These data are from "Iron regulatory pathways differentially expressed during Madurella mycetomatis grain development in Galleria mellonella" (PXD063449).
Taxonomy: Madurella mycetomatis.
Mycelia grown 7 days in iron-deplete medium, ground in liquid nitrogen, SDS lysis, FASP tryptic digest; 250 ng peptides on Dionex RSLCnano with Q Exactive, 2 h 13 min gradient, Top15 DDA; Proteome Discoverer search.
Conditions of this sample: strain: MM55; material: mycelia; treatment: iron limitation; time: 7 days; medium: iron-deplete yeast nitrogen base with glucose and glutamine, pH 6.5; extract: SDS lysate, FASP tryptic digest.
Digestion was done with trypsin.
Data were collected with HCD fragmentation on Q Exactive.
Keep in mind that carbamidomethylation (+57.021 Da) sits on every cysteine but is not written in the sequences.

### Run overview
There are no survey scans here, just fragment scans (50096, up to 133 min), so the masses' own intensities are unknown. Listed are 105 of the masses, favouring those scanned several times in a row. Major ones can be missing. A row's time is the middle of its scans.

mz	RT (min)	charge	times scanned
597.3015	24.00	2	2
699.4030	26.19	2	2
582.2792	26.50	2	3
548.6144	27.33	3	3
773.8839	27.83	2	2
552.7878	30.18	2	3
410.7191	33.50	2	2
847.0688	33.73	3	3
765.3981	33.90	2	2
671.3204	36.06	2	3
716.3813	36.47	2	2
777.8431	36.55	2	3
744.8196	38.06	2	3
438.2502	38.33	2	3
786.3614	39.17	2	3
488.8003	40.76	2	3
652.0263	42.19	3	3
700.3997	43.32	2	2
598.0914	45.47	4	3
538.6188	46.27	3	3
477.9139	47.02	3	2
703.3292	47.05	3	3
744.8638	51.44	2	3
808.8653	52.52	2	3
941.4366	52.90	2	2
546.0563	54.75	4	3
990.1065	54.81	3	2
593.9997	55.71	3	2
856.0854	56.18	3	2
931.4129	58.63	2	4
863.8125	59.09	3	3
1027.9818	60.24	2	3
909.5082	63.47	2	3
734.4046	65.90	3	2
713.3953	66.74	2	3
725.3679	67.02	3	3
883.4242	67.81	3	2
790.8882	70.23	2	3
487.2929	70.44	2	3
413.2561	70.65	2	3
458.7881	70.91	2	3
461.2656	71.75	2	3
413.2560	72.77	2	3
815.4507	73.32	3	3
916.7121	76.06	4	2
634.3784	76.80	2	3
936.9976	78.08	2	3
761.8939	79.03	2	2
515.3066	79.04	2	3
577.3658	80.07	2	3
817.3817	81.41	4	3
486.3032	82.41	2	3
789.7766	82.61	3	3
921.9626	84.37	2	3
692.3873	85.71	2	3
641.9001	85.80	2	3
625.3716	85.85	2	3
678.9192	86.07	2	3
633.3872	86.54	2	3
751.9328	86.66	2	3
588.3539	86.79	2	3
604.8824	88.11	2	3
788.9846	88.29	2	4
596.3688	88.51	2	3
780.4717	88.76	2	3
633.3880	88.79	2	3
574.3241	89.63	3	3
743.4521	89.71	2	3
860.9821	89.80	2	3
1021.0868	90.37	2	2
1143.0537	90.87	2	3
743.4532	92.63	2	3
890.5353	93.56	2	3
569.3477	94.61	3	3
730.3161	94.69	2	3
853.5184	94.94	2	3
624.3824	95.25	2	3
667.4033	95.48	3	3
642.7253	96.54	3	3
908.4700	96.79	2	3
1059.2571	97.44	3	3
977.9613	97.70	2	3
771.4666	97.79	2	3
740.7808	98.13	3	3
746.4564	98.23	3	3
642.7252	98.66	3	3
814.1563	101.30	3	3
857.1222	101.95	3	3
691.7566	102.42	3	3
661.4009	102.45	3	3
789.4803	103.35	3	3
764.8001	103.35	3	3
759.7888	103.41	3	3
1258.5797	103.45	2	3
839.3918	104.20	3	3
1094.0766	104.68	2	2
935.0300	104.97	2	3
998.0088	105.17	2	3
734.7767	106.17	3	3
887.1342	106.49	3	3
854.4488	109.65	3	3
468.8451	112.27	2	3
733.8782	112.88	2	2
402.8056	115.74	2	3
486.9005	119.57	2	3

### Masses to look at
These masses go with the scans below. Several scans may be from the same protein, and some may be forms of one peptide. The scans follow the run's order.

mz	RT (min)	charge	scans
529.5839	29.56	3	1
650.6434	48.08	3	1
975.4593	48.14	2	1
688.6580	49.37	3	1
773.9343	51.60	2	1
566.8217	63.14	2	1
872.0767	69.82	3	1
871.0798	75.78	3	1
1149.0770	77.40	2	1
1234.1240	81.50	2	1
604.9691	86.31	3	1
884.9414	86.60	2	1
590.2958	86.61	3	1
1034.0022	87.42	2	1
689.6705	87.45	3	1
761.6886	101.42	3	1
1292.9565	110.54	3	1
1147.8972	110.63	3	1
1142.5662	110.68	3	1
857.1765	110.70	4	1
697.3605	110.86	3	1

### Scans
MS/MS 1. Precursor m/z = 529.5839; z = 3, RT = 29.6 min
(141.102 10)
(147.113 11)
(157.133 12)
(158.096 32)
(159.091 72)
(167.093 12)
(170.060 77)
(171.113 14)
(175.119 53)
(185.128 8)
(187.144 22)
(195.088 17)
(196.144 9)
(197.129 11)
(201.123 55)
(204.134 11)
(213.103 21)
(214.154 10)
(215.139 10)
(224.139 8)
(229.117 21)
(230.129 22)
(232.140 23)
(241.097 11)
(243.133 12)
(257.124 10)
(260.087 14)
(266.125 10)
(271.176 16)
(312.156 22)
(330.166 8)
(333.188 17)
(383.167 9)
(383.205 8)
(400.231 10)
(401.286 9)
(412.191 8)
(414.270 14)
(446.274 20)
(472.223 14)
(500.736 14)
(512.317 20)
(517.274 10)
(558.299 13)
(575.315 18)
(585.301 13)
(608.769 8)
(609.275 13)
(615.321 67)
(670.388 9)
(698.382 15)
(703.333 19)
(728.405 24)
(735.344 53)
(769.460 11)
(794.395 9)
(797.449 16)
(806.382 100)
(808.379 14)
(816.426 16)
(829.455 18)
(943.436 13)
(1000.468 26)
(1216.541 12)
Interpretation: WALSEGHACEISAR (0.99)
Peak annotations:
159.091  W immonium
175.119  y1
230.129  a2
266.125  internal GHA
312.156  internal LSE-H2O
330.166  internal LSE
333.188  y3
446.274  y4
472.223  y8^2
500.736  y9^2
558.299  y5-NH3
575.315  y5
608.769  y11^2
735.344  y6
806.382  y7
943.436  y8
1000.468  y9
1216.541  y11

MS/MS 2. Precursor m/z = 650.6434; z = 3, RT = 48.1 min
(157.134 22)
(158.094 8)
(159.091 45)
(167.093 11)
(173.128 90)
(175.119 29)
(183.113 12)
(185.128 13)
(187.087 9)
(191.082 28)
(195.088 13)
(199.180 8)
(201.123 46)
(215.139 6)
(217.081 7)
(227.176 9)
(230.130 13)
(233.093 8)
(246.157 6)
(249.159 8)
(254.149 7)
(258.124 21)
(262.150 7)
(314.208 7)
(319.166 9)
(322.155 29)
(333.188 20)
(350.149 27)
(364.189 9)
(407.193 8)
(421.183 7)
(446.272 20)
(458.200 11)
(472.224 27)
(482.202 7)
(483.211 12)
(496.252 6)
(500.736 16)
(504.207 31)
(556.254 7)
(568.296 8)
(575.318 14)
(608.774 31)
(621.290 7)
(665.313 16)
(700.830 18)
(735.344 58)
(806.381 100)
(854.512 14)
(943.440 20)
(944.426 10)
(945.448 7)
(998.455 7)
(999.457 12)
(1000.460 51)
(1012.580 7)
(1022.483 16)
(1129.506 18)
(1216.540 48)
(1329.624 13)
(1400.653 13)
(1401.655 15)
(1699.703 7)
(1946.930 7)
Against scan 1, this peptide measures about 363.18 Da heavier. The peaks in common include that scan's y6, y7, y8, y8^2, y9, y9^2, y11 and y11^2.
Interpretation: SLYWALSEGHACEISAR (0.99)
Peak annotations:
157.134  internal AL-CO
158.094  y1-NH3
159.091  W immonium
167.093  internal GH-CO
173.128  a2
175.119  y1
183.113  b2-H2O
185.128  internal AL
195.088  internal GH
201.123  b2
217.081  internal SE
230.130  internal WA-CO
246.157  y2
258.124  internal WA
322.155  internal YW-CO
333.188  y3
350.149  internal YW
364.189  b3
446.272  y4
472.224  y8^2
500.736  y9^2
556.254  y10-H2O^2
575.318  y5
608.774  y11^2
665.313  y12^2
700.830  y13^2
735.344  y6
806.381  y7
943.440  y8
1000.460  y9
1129.506  y10
1216.540  y11
1329.624  y12
1400.653  y13
1401.655  y13 iso1

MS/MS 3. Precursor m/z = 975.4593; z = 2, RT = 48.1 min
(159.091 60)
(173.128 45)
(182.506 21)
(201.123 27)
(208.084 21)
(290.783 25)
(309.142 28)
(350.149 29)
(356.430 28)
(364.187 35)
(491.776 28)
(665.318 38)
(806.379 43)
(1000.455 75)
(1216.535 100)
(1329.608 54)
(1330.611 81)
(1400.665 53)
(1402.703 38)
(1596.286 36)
The same neutral mass as scan 2, at another charge and at about the same time. Shared peaks include that scan's b2, b3, y7, y9, y11, y12, y12^2 and y13.
Interpretation: SLYWALSEGHACEISAR (0.90)
Peak annotations:
159.091  W immonium
173.128  a2
201.123  b2
350.149  internal YW
364.187  b3
665.318  y12^2
806.379  y7
1000.455  y9
1216.535  y11
1329.608  y12
1330.611  y12 iso1
1400.665  y13

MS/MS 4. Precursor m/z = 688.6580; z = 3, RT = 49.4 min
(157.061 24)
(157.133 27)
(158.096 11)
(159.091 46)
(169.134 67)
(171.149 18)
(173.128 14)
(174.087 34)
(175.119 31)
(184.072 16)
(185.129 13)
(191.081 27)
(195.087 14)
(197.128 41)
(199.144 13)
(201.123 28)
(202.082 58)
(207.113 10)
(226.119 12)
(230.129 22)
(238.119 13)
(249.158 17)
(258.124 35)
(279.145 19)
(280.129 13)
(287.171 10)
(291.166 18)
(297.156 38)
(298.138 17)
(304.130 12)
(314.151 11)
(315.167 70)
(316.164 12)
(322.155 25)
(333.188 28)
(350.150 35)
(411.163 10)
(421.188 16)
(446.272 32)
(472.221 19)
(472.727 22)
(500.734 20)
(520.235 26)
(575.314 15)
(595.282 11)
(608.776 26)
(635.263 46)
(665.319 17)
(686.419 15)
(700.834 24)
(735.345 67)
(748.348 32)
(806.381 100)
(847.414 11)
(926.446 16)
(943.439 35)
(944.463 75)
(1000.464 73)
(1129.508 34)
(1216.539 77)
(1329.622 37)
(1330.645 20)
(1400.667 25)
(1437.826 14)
Against scan 2, the neutral mass is about 114.04 Da heavier. The peaks in common include scan 2's y8^2, y9, y9^2, y10, y11, y11^2, y13 and y13^2. Moved by the same mass: that scan's b2 to 315.167 (b3 here).
Interpretation: NSLYWALSEGHACEISAR (0.99)
Peak annotations:
157.133  internal AL-CO
159.091  W immonium
173.128  internal SL-CO
174.087  a2
175.119  y1
184.072  b2-H2O
185.129  internal AL
195.087  internal GH
201.123  internal SL
202.082  b2
230.129  internal WA-CO
258.124  internal WA
287.171  a3
297.156  b3-H2O
298.138  b3-NH3
315.167  b3
316.164  y3-NH3
322.155  internal YW-CO
333.188  y3
350.150  internal YW
411.163  internal SEGH
421.188  internal YWA
446.272  y4
472.221  y8^2
472.727  y8^2 iso1
500.734  y9^2
575.314  y5
608.776  y11^2
665.319  b12^2
700.834  y13^2
735.345  b6
806.381  y7
943.439  y8
1000.464  y9
1129.508  y10
1216.539  y11
1329.622  b12
1400.667  y13

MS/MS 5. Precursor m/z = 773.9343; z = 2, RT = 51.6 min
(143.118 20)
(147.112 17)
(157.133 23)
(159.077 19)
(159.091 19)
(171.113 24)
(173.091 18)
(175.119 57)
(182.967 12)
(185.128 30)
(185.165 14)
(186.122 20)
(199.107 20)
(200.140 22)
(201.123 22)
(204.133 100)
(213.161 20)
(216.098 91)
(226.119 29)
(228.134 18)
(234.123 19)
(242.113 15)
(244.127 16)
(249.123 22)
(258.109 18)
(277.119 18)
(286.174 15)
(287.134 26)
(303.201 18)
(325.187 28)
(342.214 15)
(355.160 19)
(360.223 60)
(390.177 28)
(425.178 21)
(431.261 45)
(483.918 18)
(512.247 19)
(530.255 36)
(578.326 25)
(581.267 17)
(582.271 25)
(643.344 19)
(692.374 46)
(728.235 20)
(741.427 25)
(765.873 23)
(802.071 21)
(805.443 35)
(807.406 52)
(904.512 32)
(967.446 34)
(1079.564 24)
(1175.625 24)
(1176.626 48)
Interpretation: TNAKDIVLNFAGVGK (0.99)
Peak annotations:
147.112  y1
186.122  y2-H2O
204.133  y2
216.098  b2
228.134  internal AGV
286.174  y3-NH3
287.134  b3
303.201  y3
342.214  y4-H2O
360.223  y4
390.177  internal NFAG
431.261  y5
512.247  b5-H2O
530.255  b5
578.326  y6
643.344  b6
692.374  y7
805.443  y8
904.512  y9

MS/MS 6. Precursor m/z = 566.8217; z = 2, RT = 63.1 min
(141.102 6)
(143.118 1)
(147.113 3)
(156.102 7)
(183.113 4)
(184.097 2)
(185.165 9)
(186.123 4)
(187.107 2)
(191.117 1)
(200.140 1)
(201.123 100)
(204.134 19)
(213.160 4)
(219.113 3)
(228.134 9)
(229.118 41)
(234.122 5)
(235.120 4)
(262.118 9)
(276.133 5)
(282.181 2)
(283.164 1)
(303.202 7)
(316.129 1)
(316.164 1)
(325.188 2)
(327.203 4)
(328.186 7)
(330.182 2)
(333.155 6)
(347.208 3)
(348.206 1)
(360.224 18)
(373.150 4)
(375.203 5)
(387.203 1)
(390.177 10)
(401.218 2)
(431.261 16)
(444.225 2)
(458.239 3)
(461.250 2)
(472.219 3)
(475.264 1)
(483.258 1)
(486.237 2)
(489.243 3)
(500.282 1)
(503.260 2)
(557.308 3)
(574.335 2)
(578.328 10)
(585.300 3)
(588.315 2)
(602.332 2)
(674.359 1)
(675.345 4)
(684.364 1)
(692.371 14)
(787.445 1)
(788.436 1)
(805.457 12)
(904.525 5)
Compared with scan 5, the neutral mass is about 414.23 Da lighter. Recurring here: that scan's y2, y3, y4, y5, y6, y7, y8 and y9. Shifted by that mass: scan 5's b6 to 229.118 (b2 here).
Interpretation: DIVLNFAGVGK (0.99)
Peak annotations:
147.113  y1
185.165  internal IV-CO
186.123  y2-H2O
187.107  y2-NH3
191.117  internal FA-CO
200.140  internal LN-CO
201.123  a2
204.134  y2
213.160  internal IV
219.113  internal FA
228.134  internal LN
229.118  b2
234.122  internal NF-CO
262.118  internal NF
276.133  internal FAG
303.202  y3
327.203  internal VLN
328.186  b3
333.155  internal NFA
360.224  y4
375.203  internal LNF
390.177  internal NFAG
431.261  y5
578.328  y6
675.345  y7-NH3
692.371  y7
788.436  y8-NH3
805.457  y8
904.525  y9

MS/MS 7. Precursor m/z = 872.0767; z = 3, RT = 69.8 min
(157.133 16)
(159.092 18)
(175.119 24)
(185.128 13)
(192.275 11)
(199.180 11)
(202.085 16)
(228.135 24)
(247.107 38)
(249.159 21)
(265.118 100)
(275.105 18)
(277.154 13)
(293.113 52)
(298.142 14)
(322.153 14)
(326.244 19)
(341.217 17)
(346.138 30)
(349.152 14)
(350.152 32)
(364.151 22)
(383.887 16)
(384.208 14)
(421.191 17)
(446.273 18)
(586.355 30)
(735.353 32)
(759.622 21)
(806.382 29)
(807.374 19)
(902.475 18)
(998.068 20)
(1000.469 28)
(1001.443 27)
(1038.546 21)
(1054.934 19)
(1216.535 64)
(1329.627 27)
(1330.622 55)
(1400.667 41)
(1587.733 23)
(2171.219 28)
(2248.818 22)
Interpretation: EYALAN(deam)SLYWALSEGHACEISAR with an M+2 precursor (0.85)
Peak annotations:
157.133  internal AL-CO
159.092  W immonium
175.119  y1
185.128  internal AL
249.159  internal LY-CO
265.118  a2
275.105  b2-H2O
277.154  internal LY
293.113  b2
322.153  internal YW-CO
346.138  b3-H2O
350.152  internal YW
364.151  b3
421.191  internal YWA
446.273  y4
735.353  y6
806.382  y7
1000.469  y9
1216.535  y11
1329.627  y12
1330.622  y12 iso1
1400.667  y13

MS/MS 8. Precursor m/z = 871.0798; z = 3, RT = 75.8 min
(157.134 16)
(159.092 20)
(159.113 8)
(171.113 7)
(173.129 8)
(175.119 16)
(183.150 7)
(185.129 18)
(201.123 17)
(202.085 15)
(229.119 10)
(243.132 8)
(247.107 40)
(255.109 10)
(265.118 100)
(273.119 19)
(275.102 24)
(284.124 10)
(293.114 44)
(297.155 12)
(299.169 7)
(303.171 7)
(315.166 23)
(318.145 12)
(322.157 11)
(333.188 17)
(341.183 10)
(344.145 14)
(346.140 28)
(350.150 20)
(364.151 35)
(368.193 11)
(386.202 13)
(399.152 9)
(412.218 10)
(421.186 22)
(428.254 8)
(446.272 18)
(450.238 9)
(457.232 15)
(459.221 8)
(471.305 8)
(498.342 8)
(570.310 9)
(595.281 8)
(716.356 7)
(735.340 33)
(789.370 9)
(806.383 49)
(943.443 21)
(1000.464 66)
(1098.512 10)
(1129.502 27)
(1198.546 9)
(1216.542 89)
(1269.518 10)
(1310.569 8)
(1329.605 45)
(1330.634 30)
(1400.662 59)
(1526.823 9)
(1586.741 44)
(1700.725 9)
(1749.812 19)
Against scan 4, this peptide measures about 547.27 Da heavier. Shared peaks include that scan's y3, y4, y7, y8, y9, y10, y11 and y13.
Interpretation: EYALANSLYWALSEGHACEISAR (0.99)
Peak annotations:
157.134  internal AL-CO
159.092  W immonium
173.129  internal SL-CO
175.119  y1
185.129  internal AL
201.123  internal SL
243.132  internal EI
255.109  internal ANS-H2O
265.118  a2
273.119  internal ANS
275.102  b2-H2O
293.114  b2
297.155  internal NSL-H2O
299.169  internal LAN
315.166  internal NSL
322.157  internal YW-CO
333.188  y3
346.140  b3-H2O
350.150  internal YW
364.151  b3
386.202  internal LANS
421.186  internal YWA
446.272  y4
459.221  b4-H2O
735.340  y6
806.383  y7
943.443  y8
1000.464  y9
1129.502  y10
1216.542  y11
1400.662  y13
1586.741  y14
1749.812  y15

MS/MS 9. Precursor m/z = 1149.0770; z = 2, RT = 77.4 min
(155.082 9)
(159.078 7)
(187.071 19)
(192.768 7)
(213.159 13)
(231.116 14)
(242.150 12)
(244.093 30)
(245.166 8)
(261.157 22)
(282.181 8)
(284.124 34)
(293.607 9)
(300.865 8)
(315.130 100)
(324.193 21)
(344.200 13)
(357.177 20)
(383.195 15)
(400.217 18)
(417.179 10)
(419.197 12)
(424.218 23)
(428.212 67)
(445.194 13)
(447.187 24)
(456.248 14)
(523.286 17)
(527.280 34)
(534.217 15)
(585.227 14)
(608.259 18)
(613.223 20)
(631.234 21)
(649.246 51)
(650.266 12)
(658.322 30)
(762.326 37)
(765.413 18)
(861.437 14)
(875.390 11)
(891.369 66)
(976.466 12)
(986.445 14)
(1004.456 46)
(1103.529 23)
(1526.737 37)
Interpretation: ADQIVMLPGEYSDIEIVYNK (0.99)
Peak annotations:
159.078  a2
187.071  b2
261.157  y2
284.124  internal PGE
315.130  b3
344.200  internal IVM
357.177  internal DQI
400.217  a4
424.218  y3
428.212  b4
445.194  internal SDIE
447.187  internal PGEY
456.248  internal DQIV
523.286  y4
527.280  b5
534.217  internal PGEYS
649.246  internal PGEYSD
658.322  b6
765.413  y6
1526.737  y13

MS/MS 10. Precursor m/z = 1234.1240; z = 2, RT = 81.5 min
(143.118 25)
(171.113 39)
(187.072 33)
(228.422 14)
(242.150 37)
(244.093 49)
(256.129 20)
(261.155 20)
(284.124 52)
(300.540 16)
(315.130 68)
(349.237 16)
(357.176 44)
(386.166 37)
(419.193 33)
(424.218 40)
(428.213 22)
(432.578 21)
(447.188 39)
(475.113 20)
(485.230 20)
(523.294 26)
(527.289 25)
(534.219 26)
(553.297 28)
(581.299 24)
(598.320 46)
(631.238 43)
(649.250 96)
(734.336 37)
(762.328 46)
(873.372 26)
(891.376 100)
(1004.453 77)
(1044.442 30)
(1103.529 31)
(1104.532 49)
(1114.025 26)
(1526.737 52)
Compared with scan 9, the neutral mass is about 170.09 Da heavier. The peaks in common include that scan's y2, y3 and y13. Shifted by that mass: that scan's b4 to 598.320 (b6 here).
Interpretation: AVADQIVMLPGEYSDIEIVYNK (0.90)
Peak annotations:
143.118  a2
171.113  b2
242.150  b3
261.155  y2
284.124  internal PGE
315.130  internal ADQ
357.176  b4
424.218  y3
428.213  internal ADQI
447.188  internal PGEY
534.219  internal PGEYS
581.299  b6-NH3
598.320  b6
649.250  internal PGEYSD
1526.737  y13

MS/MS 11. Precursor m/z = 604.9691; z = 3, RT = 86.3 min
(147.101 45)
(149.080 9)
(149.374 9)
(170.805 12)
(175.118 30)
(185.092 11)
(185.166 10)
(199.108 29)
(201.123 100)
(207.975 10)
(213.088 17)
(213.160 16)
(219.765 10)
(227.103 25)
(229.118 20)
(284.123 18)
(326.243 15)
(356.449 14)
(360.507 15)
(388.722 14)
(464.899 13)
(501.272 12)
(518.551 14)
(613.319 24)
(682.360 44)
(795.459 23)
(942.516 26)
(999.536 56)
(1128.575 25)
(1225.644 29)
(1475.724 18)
Interpretation: DLFPDPEGFLEQLHR (0.99)
Peak annotations:
175.118  y1
185.092  internal PD-CO
199.108  internal PE-CO
201.123  a2
213.088  internal PD
227.103  internal PE
229.118  b2
284.123  internal PEG
613.319  y10^2
682.360  y5
942.516  y7
999.536  y8
1128.575  y9
1225.644  y10

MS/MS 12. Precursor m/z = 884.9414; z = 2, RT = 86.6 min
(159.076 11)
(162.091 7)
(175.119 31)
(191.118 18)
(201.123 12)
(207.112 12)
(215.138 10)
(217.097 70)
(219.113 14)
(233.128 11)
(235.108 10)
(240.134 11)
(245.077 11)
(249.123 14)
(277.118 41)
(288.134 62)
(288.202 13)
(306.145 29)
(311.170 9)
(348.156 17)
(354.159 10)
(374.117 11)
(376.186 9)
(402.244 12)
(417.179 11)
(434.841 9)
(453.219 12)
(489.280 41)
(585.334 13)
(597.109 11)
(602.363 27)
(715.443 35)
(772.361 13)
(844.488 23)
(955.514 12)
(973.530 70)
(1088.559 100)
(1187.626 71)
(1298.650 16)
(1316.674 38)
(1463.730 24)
Interpretation: FSAFEVDEELLSNLR (0.99)
Peak annotations:
159.076  internal SA
175.119  y1
191.118  internal AF-CO
201.123  internal LS
207.112  a2
217.097  b2-H2O
219.113  internal AF
235.108  b2
245.077  internal DE
249.123  internal FE-CO
277.118  internal FE
288.134  b3-H2O
288.202  y2
306.145  b3
348.156  internal AFE
374.117  internal DEE
376.186  internal FEV
402.244  y3
453.219  b4
489.280  y4
585.334  y5-NH3
602.363  y5
715.443  y6
844.488  y7
955.514  y8-H2O
973.530  y8
1088.559  y9
1187.626  y10
1298.650  y11-H2O
1316.674  y11
1463.730  y12

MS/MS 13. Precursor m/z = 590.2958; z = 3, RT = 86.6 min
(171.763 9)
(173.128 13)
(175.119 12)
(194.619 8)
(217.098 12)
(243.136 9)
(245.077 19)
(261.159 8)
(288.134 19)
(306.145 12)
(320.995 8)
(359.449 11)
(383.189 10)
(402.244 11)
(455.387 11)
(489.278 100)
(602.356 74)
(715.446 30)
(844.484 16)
Same neutral mass as scan 12, at another charge and at about the same time. Shared peaks include scan 12's b3, y1, y3, y4, y5, y6 and y7.
Interpretation: FSAFEVDEELLSNLR (0.99)
Peak annotations:
175.119  y1
217.098  b2-H2O
243.136  internal EL
245.077  internal DE
288.134  b3-H2O
306.145  b3
402.244  y3
489.278  y4
602.356  y5
715.446  y6
844.484  y7

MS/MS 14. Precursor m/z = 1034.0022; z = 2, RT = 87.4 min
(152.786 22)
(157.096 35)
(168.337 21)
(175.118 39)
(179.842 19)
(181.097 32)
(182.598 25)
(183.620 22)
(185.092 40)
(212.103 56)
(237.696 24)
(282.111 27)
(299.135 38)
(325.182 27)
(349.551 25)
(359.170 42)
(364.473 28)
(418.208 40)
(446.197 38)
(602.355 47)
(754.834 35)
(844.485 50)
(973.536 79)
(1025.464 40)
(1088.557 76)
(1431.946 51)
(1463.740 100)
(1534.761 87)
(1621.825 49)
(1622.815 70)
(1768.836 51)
Compared with scan 12, this peptide measures about 298.12 Da heavier. Recurring here: that scan's y1, y5, y7, y8, y9 and y12.
Interpretation: SPNFSAFEVDEELLSNLR (0.99)
Peak annotations:
157.096  a2
175.118  y1
185.092  b2
212.103  internal PN
282.111  b3-NH3
299.135  b3
359.170  internal PNF
418.208  a4
446.197  b4
602.355  y5
844.485  y7
973.536  y8
1088.557  y9
1463.740  y12
1534.761  y13
1621.825  y14
1622.815  y14 iso1

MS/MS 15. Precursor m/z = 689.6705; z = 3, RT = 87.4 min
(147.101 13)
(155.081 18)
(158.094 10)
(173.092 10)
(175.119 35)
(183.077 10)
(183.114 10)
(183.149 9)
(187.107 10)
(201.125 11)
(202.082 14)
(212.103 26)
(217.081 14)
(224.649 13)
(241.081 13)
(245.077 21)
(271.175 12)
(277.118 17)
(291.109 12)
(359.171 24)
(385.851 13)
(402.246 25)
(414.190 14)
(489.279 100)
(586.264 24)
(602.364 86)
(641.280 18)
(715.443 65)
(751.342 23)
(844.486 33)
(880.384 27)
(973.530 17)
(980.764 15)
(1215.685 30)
Same neutral mass as scan 14, in a different charge state and at about the same time. Recurring here: scan 14's y1, y5, y7 and y8.
Interpretation: SPNFSAFEVDEELLSNLR (0.99)
Peak annotations:
158.094  y1-NH3
175.119  y1
183.114  internal LS-H2O
201.125  internal LS
202.082  internal SN
212.103  internal PN
217.081  internal DE-CO
245.077  internal DE
271.175  y2-NH3
277.118  internal FE
359.171  internal PNF
402.246  y3
489.279  y4
586.264  b6-H2O
602.364  y5
715.443  y6
751.342  b7
844.486  y7
880.384  b8
973.530  y8

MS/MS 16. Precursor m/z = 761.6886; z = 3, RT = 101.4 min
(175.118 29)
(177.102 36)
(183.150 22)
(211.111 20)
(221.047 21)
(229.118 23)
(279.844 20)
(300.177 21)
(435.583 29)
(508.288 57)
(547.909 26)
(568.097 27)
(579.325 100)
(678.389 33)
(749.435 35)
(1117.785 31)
Interpretation: GFGVGEWADDELEEAVAGYLR (0.90)
Peak annotations:
175.118  y1
177.102  a2
508.288  y4
579.325  y5
678.389  y6
749.435  y7

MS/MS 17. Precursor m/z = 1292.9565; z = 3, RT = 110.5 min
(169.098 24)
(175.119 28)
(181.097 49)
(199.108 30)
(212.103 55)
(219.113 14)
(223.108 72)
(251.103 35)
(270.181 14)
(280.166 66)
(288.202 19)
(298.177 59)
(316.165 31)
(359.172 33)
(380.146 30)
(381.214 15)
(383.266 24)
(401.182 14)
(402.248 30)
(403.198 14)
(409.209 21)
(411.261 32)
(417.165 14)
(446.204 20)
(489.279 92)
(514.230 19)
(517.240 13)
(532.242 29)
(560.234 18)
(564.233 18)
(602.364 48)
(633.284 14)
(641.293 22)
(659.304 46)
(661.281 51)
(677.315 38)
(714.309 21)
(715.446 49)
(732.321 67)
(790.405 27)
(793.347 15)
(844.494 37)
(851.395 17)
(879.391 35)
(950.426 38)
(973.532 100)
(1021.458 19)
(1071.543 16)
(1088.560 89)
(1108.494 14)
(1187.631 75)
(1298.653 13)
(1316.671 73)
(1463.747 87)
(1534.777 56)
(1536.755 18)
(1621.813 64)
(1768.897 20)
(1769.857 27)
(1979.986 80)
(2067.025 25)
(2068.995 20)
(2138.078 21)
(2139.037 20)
Compared with scan 14, the neutral mass is about 1809.86 Da heavier. The peaks in common include that scan's y1, y5, y7, y8, y9, y12, y13 and y14.
Interpretation: SYEPTVIPAFSEEAFAASPNFSAFEVDEELLSNLR (0.99)
Peak annotations:
169.098  internal PA
175.119  y1
181.097  internal PT-H2O
199.108  internal PT
212.103  internal PN
219.113  internal AF
223.108  a2
251.103  b2
280.166  internal PTV-H2O
288.202  y2
298.177  internal PTV
316.165  internal PAF
359.172  internal PNF
380.146  b3
402.248  y3
403.198  internal PAFS
411.261  internal PTVI
417.165  internal SEEA
446.204  internal SPNF
489.279  y4
517.240  internal PNFSA
532.242  internal PAFSE
560.234  b5-H2O
602.364  y5
659.304  b6-H2O
661.281  internal PAFSEE
677.315  b6
715.446  y6
790.405  b7
844.494  y7
973.532  y8
1071.543  y9-NH3
1088.560  y9
1187.631  y10
1298.653  y11-H2O
1316.671  y11
1463.747  y12
1534.777  y13
1621.813  y14
1768.897  y15
1979.986  y17
2067.025  y18
2138.078  y19

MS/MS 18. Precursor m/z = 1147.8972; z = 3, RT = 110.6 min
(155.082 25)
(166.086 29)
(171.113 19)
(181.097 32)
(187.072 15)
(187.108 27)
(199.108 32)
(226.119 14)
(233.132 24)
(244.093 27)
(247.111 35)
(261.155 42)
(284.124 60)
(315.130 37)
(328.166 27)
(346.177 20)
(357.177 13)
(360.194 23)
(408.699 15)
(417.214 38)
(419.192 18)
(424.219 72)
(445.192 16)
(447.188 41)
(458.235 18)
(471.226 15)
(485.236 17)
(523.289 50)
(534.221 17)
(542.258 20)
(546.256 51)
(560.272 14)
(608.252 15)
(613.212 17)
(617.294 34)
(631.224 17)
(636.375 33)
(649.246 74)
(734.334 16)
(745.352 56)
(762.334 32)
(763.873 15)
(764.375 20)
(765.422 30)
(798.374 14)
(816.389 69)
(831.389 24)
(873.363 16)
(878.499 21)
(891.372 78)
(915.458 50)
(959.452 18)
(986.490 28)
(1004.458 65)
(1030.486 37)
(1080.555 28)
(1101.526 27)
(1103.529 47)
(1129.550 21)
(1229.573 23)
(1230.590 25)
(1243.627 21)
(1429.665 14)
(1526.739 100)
Relative to scan 10, the neutral mass is about 974.44 Da heavier. Shared peaks include that scan's y2, y3 and y13.
Interpretation: DVPTFAEAQAVADQIVM(ox)LPGEYSDIEIVYNK (0.99)
Peak annotations:
187.108  a2
261.155  y2
284.124  internal PGE
315.130  internal ADQ
328.166  internal PTF-H2O
346.177  internal PTF
357.177  internal DQI
360.194  internal IVM(ox)
417.214  internal PTFA
419.192  internal FAEA
424.219  y3
445.192  internal SDIE
447.188  internal PGEY
523.289  y4
534.221  internal PGEYS
542.258  b5-H2O
546.256  internal PTFAE
560.272  b5
617.294  internal PTFAEA
636.375  y5
649.246  internal PGEYSD
763.873  y13^2
764.375  y13^2 iso1
765.422  y6
831.389  b8
878.499  y7
959.452  b9
1030.486  b10
1080.555  y9
1129.550  b11
1243.627  y10
1526.739  y13

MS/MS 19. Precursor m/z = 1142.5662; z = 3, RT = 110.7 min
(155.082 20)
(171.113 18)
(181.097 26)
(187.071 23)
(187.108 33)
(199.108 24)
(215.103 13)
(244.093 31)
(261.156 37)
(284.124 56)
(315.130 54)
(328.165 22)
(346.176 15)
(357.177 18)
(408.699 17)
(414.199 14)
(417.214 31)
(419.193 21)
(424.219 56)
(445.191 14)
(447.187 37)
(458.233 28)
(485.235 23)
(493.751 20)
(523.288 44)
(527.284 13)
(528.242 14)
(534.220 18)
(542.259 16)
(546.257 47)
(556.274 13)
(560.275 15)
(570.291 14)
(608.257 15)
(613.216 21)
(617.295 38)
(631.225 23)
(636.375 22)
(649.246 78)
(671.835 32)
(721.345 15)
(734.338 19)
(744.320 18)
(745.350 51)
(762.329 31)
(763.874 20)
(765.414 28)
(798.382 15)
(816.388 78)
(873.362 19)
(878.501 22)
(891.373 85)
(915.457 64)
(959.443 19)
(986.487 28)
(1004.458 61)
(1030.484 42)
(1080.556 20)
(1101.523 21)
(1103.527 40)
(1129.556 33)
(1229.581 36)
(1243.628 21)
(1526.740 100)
Compared with scan 18, this peptide measures about 15.99 Da lighter. Shared peaks include scan 18's y4, y5, y6, y7, y9, y10, y13 and y13^2.
Interpretation: DVPTFAEAQAVADQIVMLPGEYSDIEIVYNK (0.90)
Peak annotations:
187.108  a2
215.103  b2
261.156  y2
284.124  internal PGE
315.130  internal ADQ
328.165  internal PTF-H2O
346.176  internal PTF
357.177  internal DQI
414.199  internal VADQ
417.214  internal PTFA
419.193  internal FAEA
424.219  y3
445.191  internal SDIE
447.187  internal PGEY
523.288  y4
534.220  internal PGEYS
542.259  b5-H2O
546.257  internal PTFAE
560.275  b5
617.295  internal PTFAEA
636.375  y5
649.246  internal PGEYSD
763.874  y13^2
765.414  y6
878.501  y7
959.443  b9
1030.484  b10
1080.556  y9
1129.556  b11
1243.628  y10
1526.740  y13

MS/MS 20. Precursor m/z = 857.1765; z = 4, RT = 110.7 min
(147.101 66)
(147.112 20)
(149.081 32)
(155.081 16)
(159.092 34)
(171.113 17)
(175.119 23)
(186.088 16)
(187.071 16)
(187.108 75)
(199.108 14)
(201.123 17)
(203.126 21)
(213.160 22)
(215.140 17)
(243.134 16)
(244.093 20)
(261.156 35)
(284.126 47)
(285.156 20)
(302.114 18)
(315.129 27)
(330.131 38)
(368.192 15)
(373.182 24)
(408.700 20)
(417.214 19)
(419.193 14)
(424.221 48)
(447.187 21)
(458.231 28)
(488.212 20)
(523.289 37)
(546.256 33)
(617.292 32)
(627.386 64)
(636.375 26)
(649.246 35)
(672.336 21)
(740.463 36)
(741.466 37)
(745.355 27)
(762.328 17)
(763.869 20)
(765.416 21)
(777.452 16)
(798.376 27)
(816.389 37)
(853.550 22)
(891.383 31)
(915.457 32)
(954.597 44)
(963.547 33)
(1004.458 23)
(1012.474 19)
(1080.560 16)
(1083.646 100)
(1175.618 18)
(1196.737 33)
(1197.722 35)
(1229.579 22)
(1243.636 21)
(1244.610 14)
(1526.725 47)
The same neutral mass as scan 19, in a different charge state and at about the same time. The peaks in common include scan 19's y3, y4, y5, y6, y9, y10, y13 and y13^2.
Interpretation: DVPTFAEAQAVADQIVMLPGEYSDIEIVYNK (0.90)
Peak annotations:
147.112  y1
187.108  a2
261.156  y2
284.126  internal PGE
315.129  internal ADQ
417.214  internal PTFA
419.193  internal FAEA
424.221  y3
447.187  internal PGEY
523.289  y4
546.256  internal PTFAE
617.292  internal PTFAEA
636.375  y5
649.246  internal PGEYSD
763.869  y13^2
765.416  y6
1012.474  b10-H2O
1080.560  y9
1243.636  y10
1526.725  y13

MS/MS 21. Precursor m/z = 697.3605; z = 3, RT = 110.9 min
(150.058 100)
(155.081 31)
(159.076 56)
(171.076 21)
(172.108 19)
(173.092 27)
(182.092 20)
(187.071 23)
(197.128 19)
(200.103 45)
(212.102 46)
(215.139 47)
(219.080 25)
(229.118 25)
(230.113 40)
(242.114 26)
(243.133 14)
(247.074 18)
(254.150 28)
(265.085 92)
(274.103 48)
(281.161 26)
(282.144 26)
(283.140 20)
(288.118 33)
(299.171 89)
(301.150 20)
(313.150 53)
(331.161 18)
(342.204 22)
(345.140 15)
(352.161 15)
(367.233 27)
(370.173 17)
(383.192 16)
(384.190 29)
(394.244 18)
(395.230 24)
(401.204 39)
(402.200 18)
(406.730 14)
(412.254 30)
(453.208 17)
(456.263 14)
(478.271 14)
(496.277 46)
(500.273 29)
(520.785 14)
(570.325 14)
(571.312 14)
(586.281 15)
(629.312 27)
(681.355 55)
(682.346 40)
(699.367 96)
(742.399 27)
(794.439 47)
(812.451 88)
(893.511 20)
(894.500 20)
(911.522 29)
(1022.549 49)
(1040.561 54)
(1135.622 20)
Interpretation: QAVITGELVEIITGATASADM (0.99)
Peak annotations:
150.058  y1
155.081  internal AT-H2O
159.076  internal TG
172.108  a2
173.092  internal AT
182.092  b2-H2O
187.071  internal GE
197.128  internal IT-H2O
200.103  b2
212.102  internal TGA-H2O
215.139  internal IT
229.118  internal VE
230.113  internal TGA
243.133  internal EL
247.074  y2-H2O
265.085  y2
274.103  internal SAD
281.161  b3-H2O
282.144  b3-NH3
288.118  internal TGE
299.171  b3
301.150  internal GATA
331.161  internal TGAT
342.204  internal ELV
345.140  internal ASAD
394.244  b4-H2O
395.230  b4-NH3
401.204  internal ITGE
412.254  b4
496.277  b5-NH3
570.325  b6
681.355  b7-H2O
682.346  b7-NH3
699.367  b7
794.439  b8-H2O
812.451  b8
893.511  b9-H2O
894.500  b9-NH3
911.522  b9
1022.549  b10-H2O
1040.561  b10

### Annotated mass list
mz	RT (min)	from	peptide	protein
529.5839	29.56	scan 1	WALSEGHACEISAR	ATP synthase subunit gamma (A0A175WGP4)
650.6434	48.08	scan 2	SLYWALSEGHACEISAR	ATP synthase subunit gamma (A0A175WGP4)
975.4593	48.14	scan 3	SLYWALSEGHACEISAR	ATP synthase subunit gamma (A0A175WGP4)
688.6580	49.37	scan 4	NSLYWALSEGHACEISAR	ATP synthase subunit gamma (A0A175WGP4)
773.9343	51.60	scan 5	TNAKDIVLNFAGVGK	ATP synthase subunit gamma (A0A175WGP4)
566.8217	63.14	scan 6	DIVLNFAGVGK	ATP synthase subunit gamma (A0A175WGP4)
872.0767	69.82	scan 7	EYALAN(deam)SLYWALSEGHACEISAR with an M+2 precursor	ATP synthase subunit gamma (A0A175WGP4)
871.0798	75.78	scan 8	EYALANSLYWALSEGHACEISAR	ATP synthase subunit gamma (A0A175WGP4)
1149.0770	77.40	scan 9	ADQIVMLPGEYSDIEIVYNK	ATP synthase subunit gamma (A0A175WGP4)
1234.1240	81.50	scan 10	AVADQIVMLPGEYSDIEIVYNK	ATP synthase subunit gamma (A0A175WGP4)
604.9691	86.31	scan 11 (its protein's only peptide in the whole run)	DLFPDPEGFLEQLHR	alpha-glucosidase (A0A175W942) (rests on one peptide)
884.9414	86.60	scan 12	FSAFEVDEELLSNLR	ATP synthase subunit gamma (A0A175WGP4)
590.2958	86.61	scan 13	FSAFEVDEELLSNLR	ATP synthase subunit gamma (A0A175WGP4)
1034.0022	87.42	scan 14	SPNFSAFEVDEELLSNLR	ATP synthase subunit gamma (A0A175WGP4)
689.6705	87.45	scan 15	SPNFSAFEVDEELLSNLR	ATP synthase subunit gamma (A0A175WGP4)
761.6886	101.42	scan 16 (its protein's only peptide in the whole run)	GFGVGEWADDELEEAVAGYLR	tRNA 5-methylaminomethyl-2-thiouridine biosynthesis bifunctional protein MnmC (A0A175WGY7) (rests on one peptide)
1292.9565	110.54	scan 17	SYEPTVIPAFSEEAFAASPNFSAFEVDEELLSNLR	ATP synthase subunit gamma (A0A175WGP4)
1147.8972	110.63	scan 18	DVPTFAEAQAVADQIVM(ox)LPGEYSDIEIVYNK	ATP synthase subunit gamma (A0A175WGP4)
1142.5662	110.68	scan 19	DVPTFAEAQAVADQIVMLPGEYSDIEIVYNK	ATP synthase subunit gamma (A0A175WGP4)
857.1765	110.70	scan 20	DVPTFAEAQAVADQIVMLPGEYSDIEIVYNK	ATP synthase subunit gamma (A0A175WGP4)
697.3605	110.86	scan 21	QAVITGELVEIITGATASADM	ATP synthase subunit gamma (A0A175WGP4)

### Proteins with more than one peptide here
- Scans 1, 2, 3, 4, 5, 6, 7, 8, 9, 10, 12, 13, 14, 15, 17, 18, 19, 20 and 21: 13 peptides of ATP synthase subunit gamma (MMYC01_200549, A0A175WGP4). These scans cover residues 144-189, 195-252 and 279-299 of its 299 residues.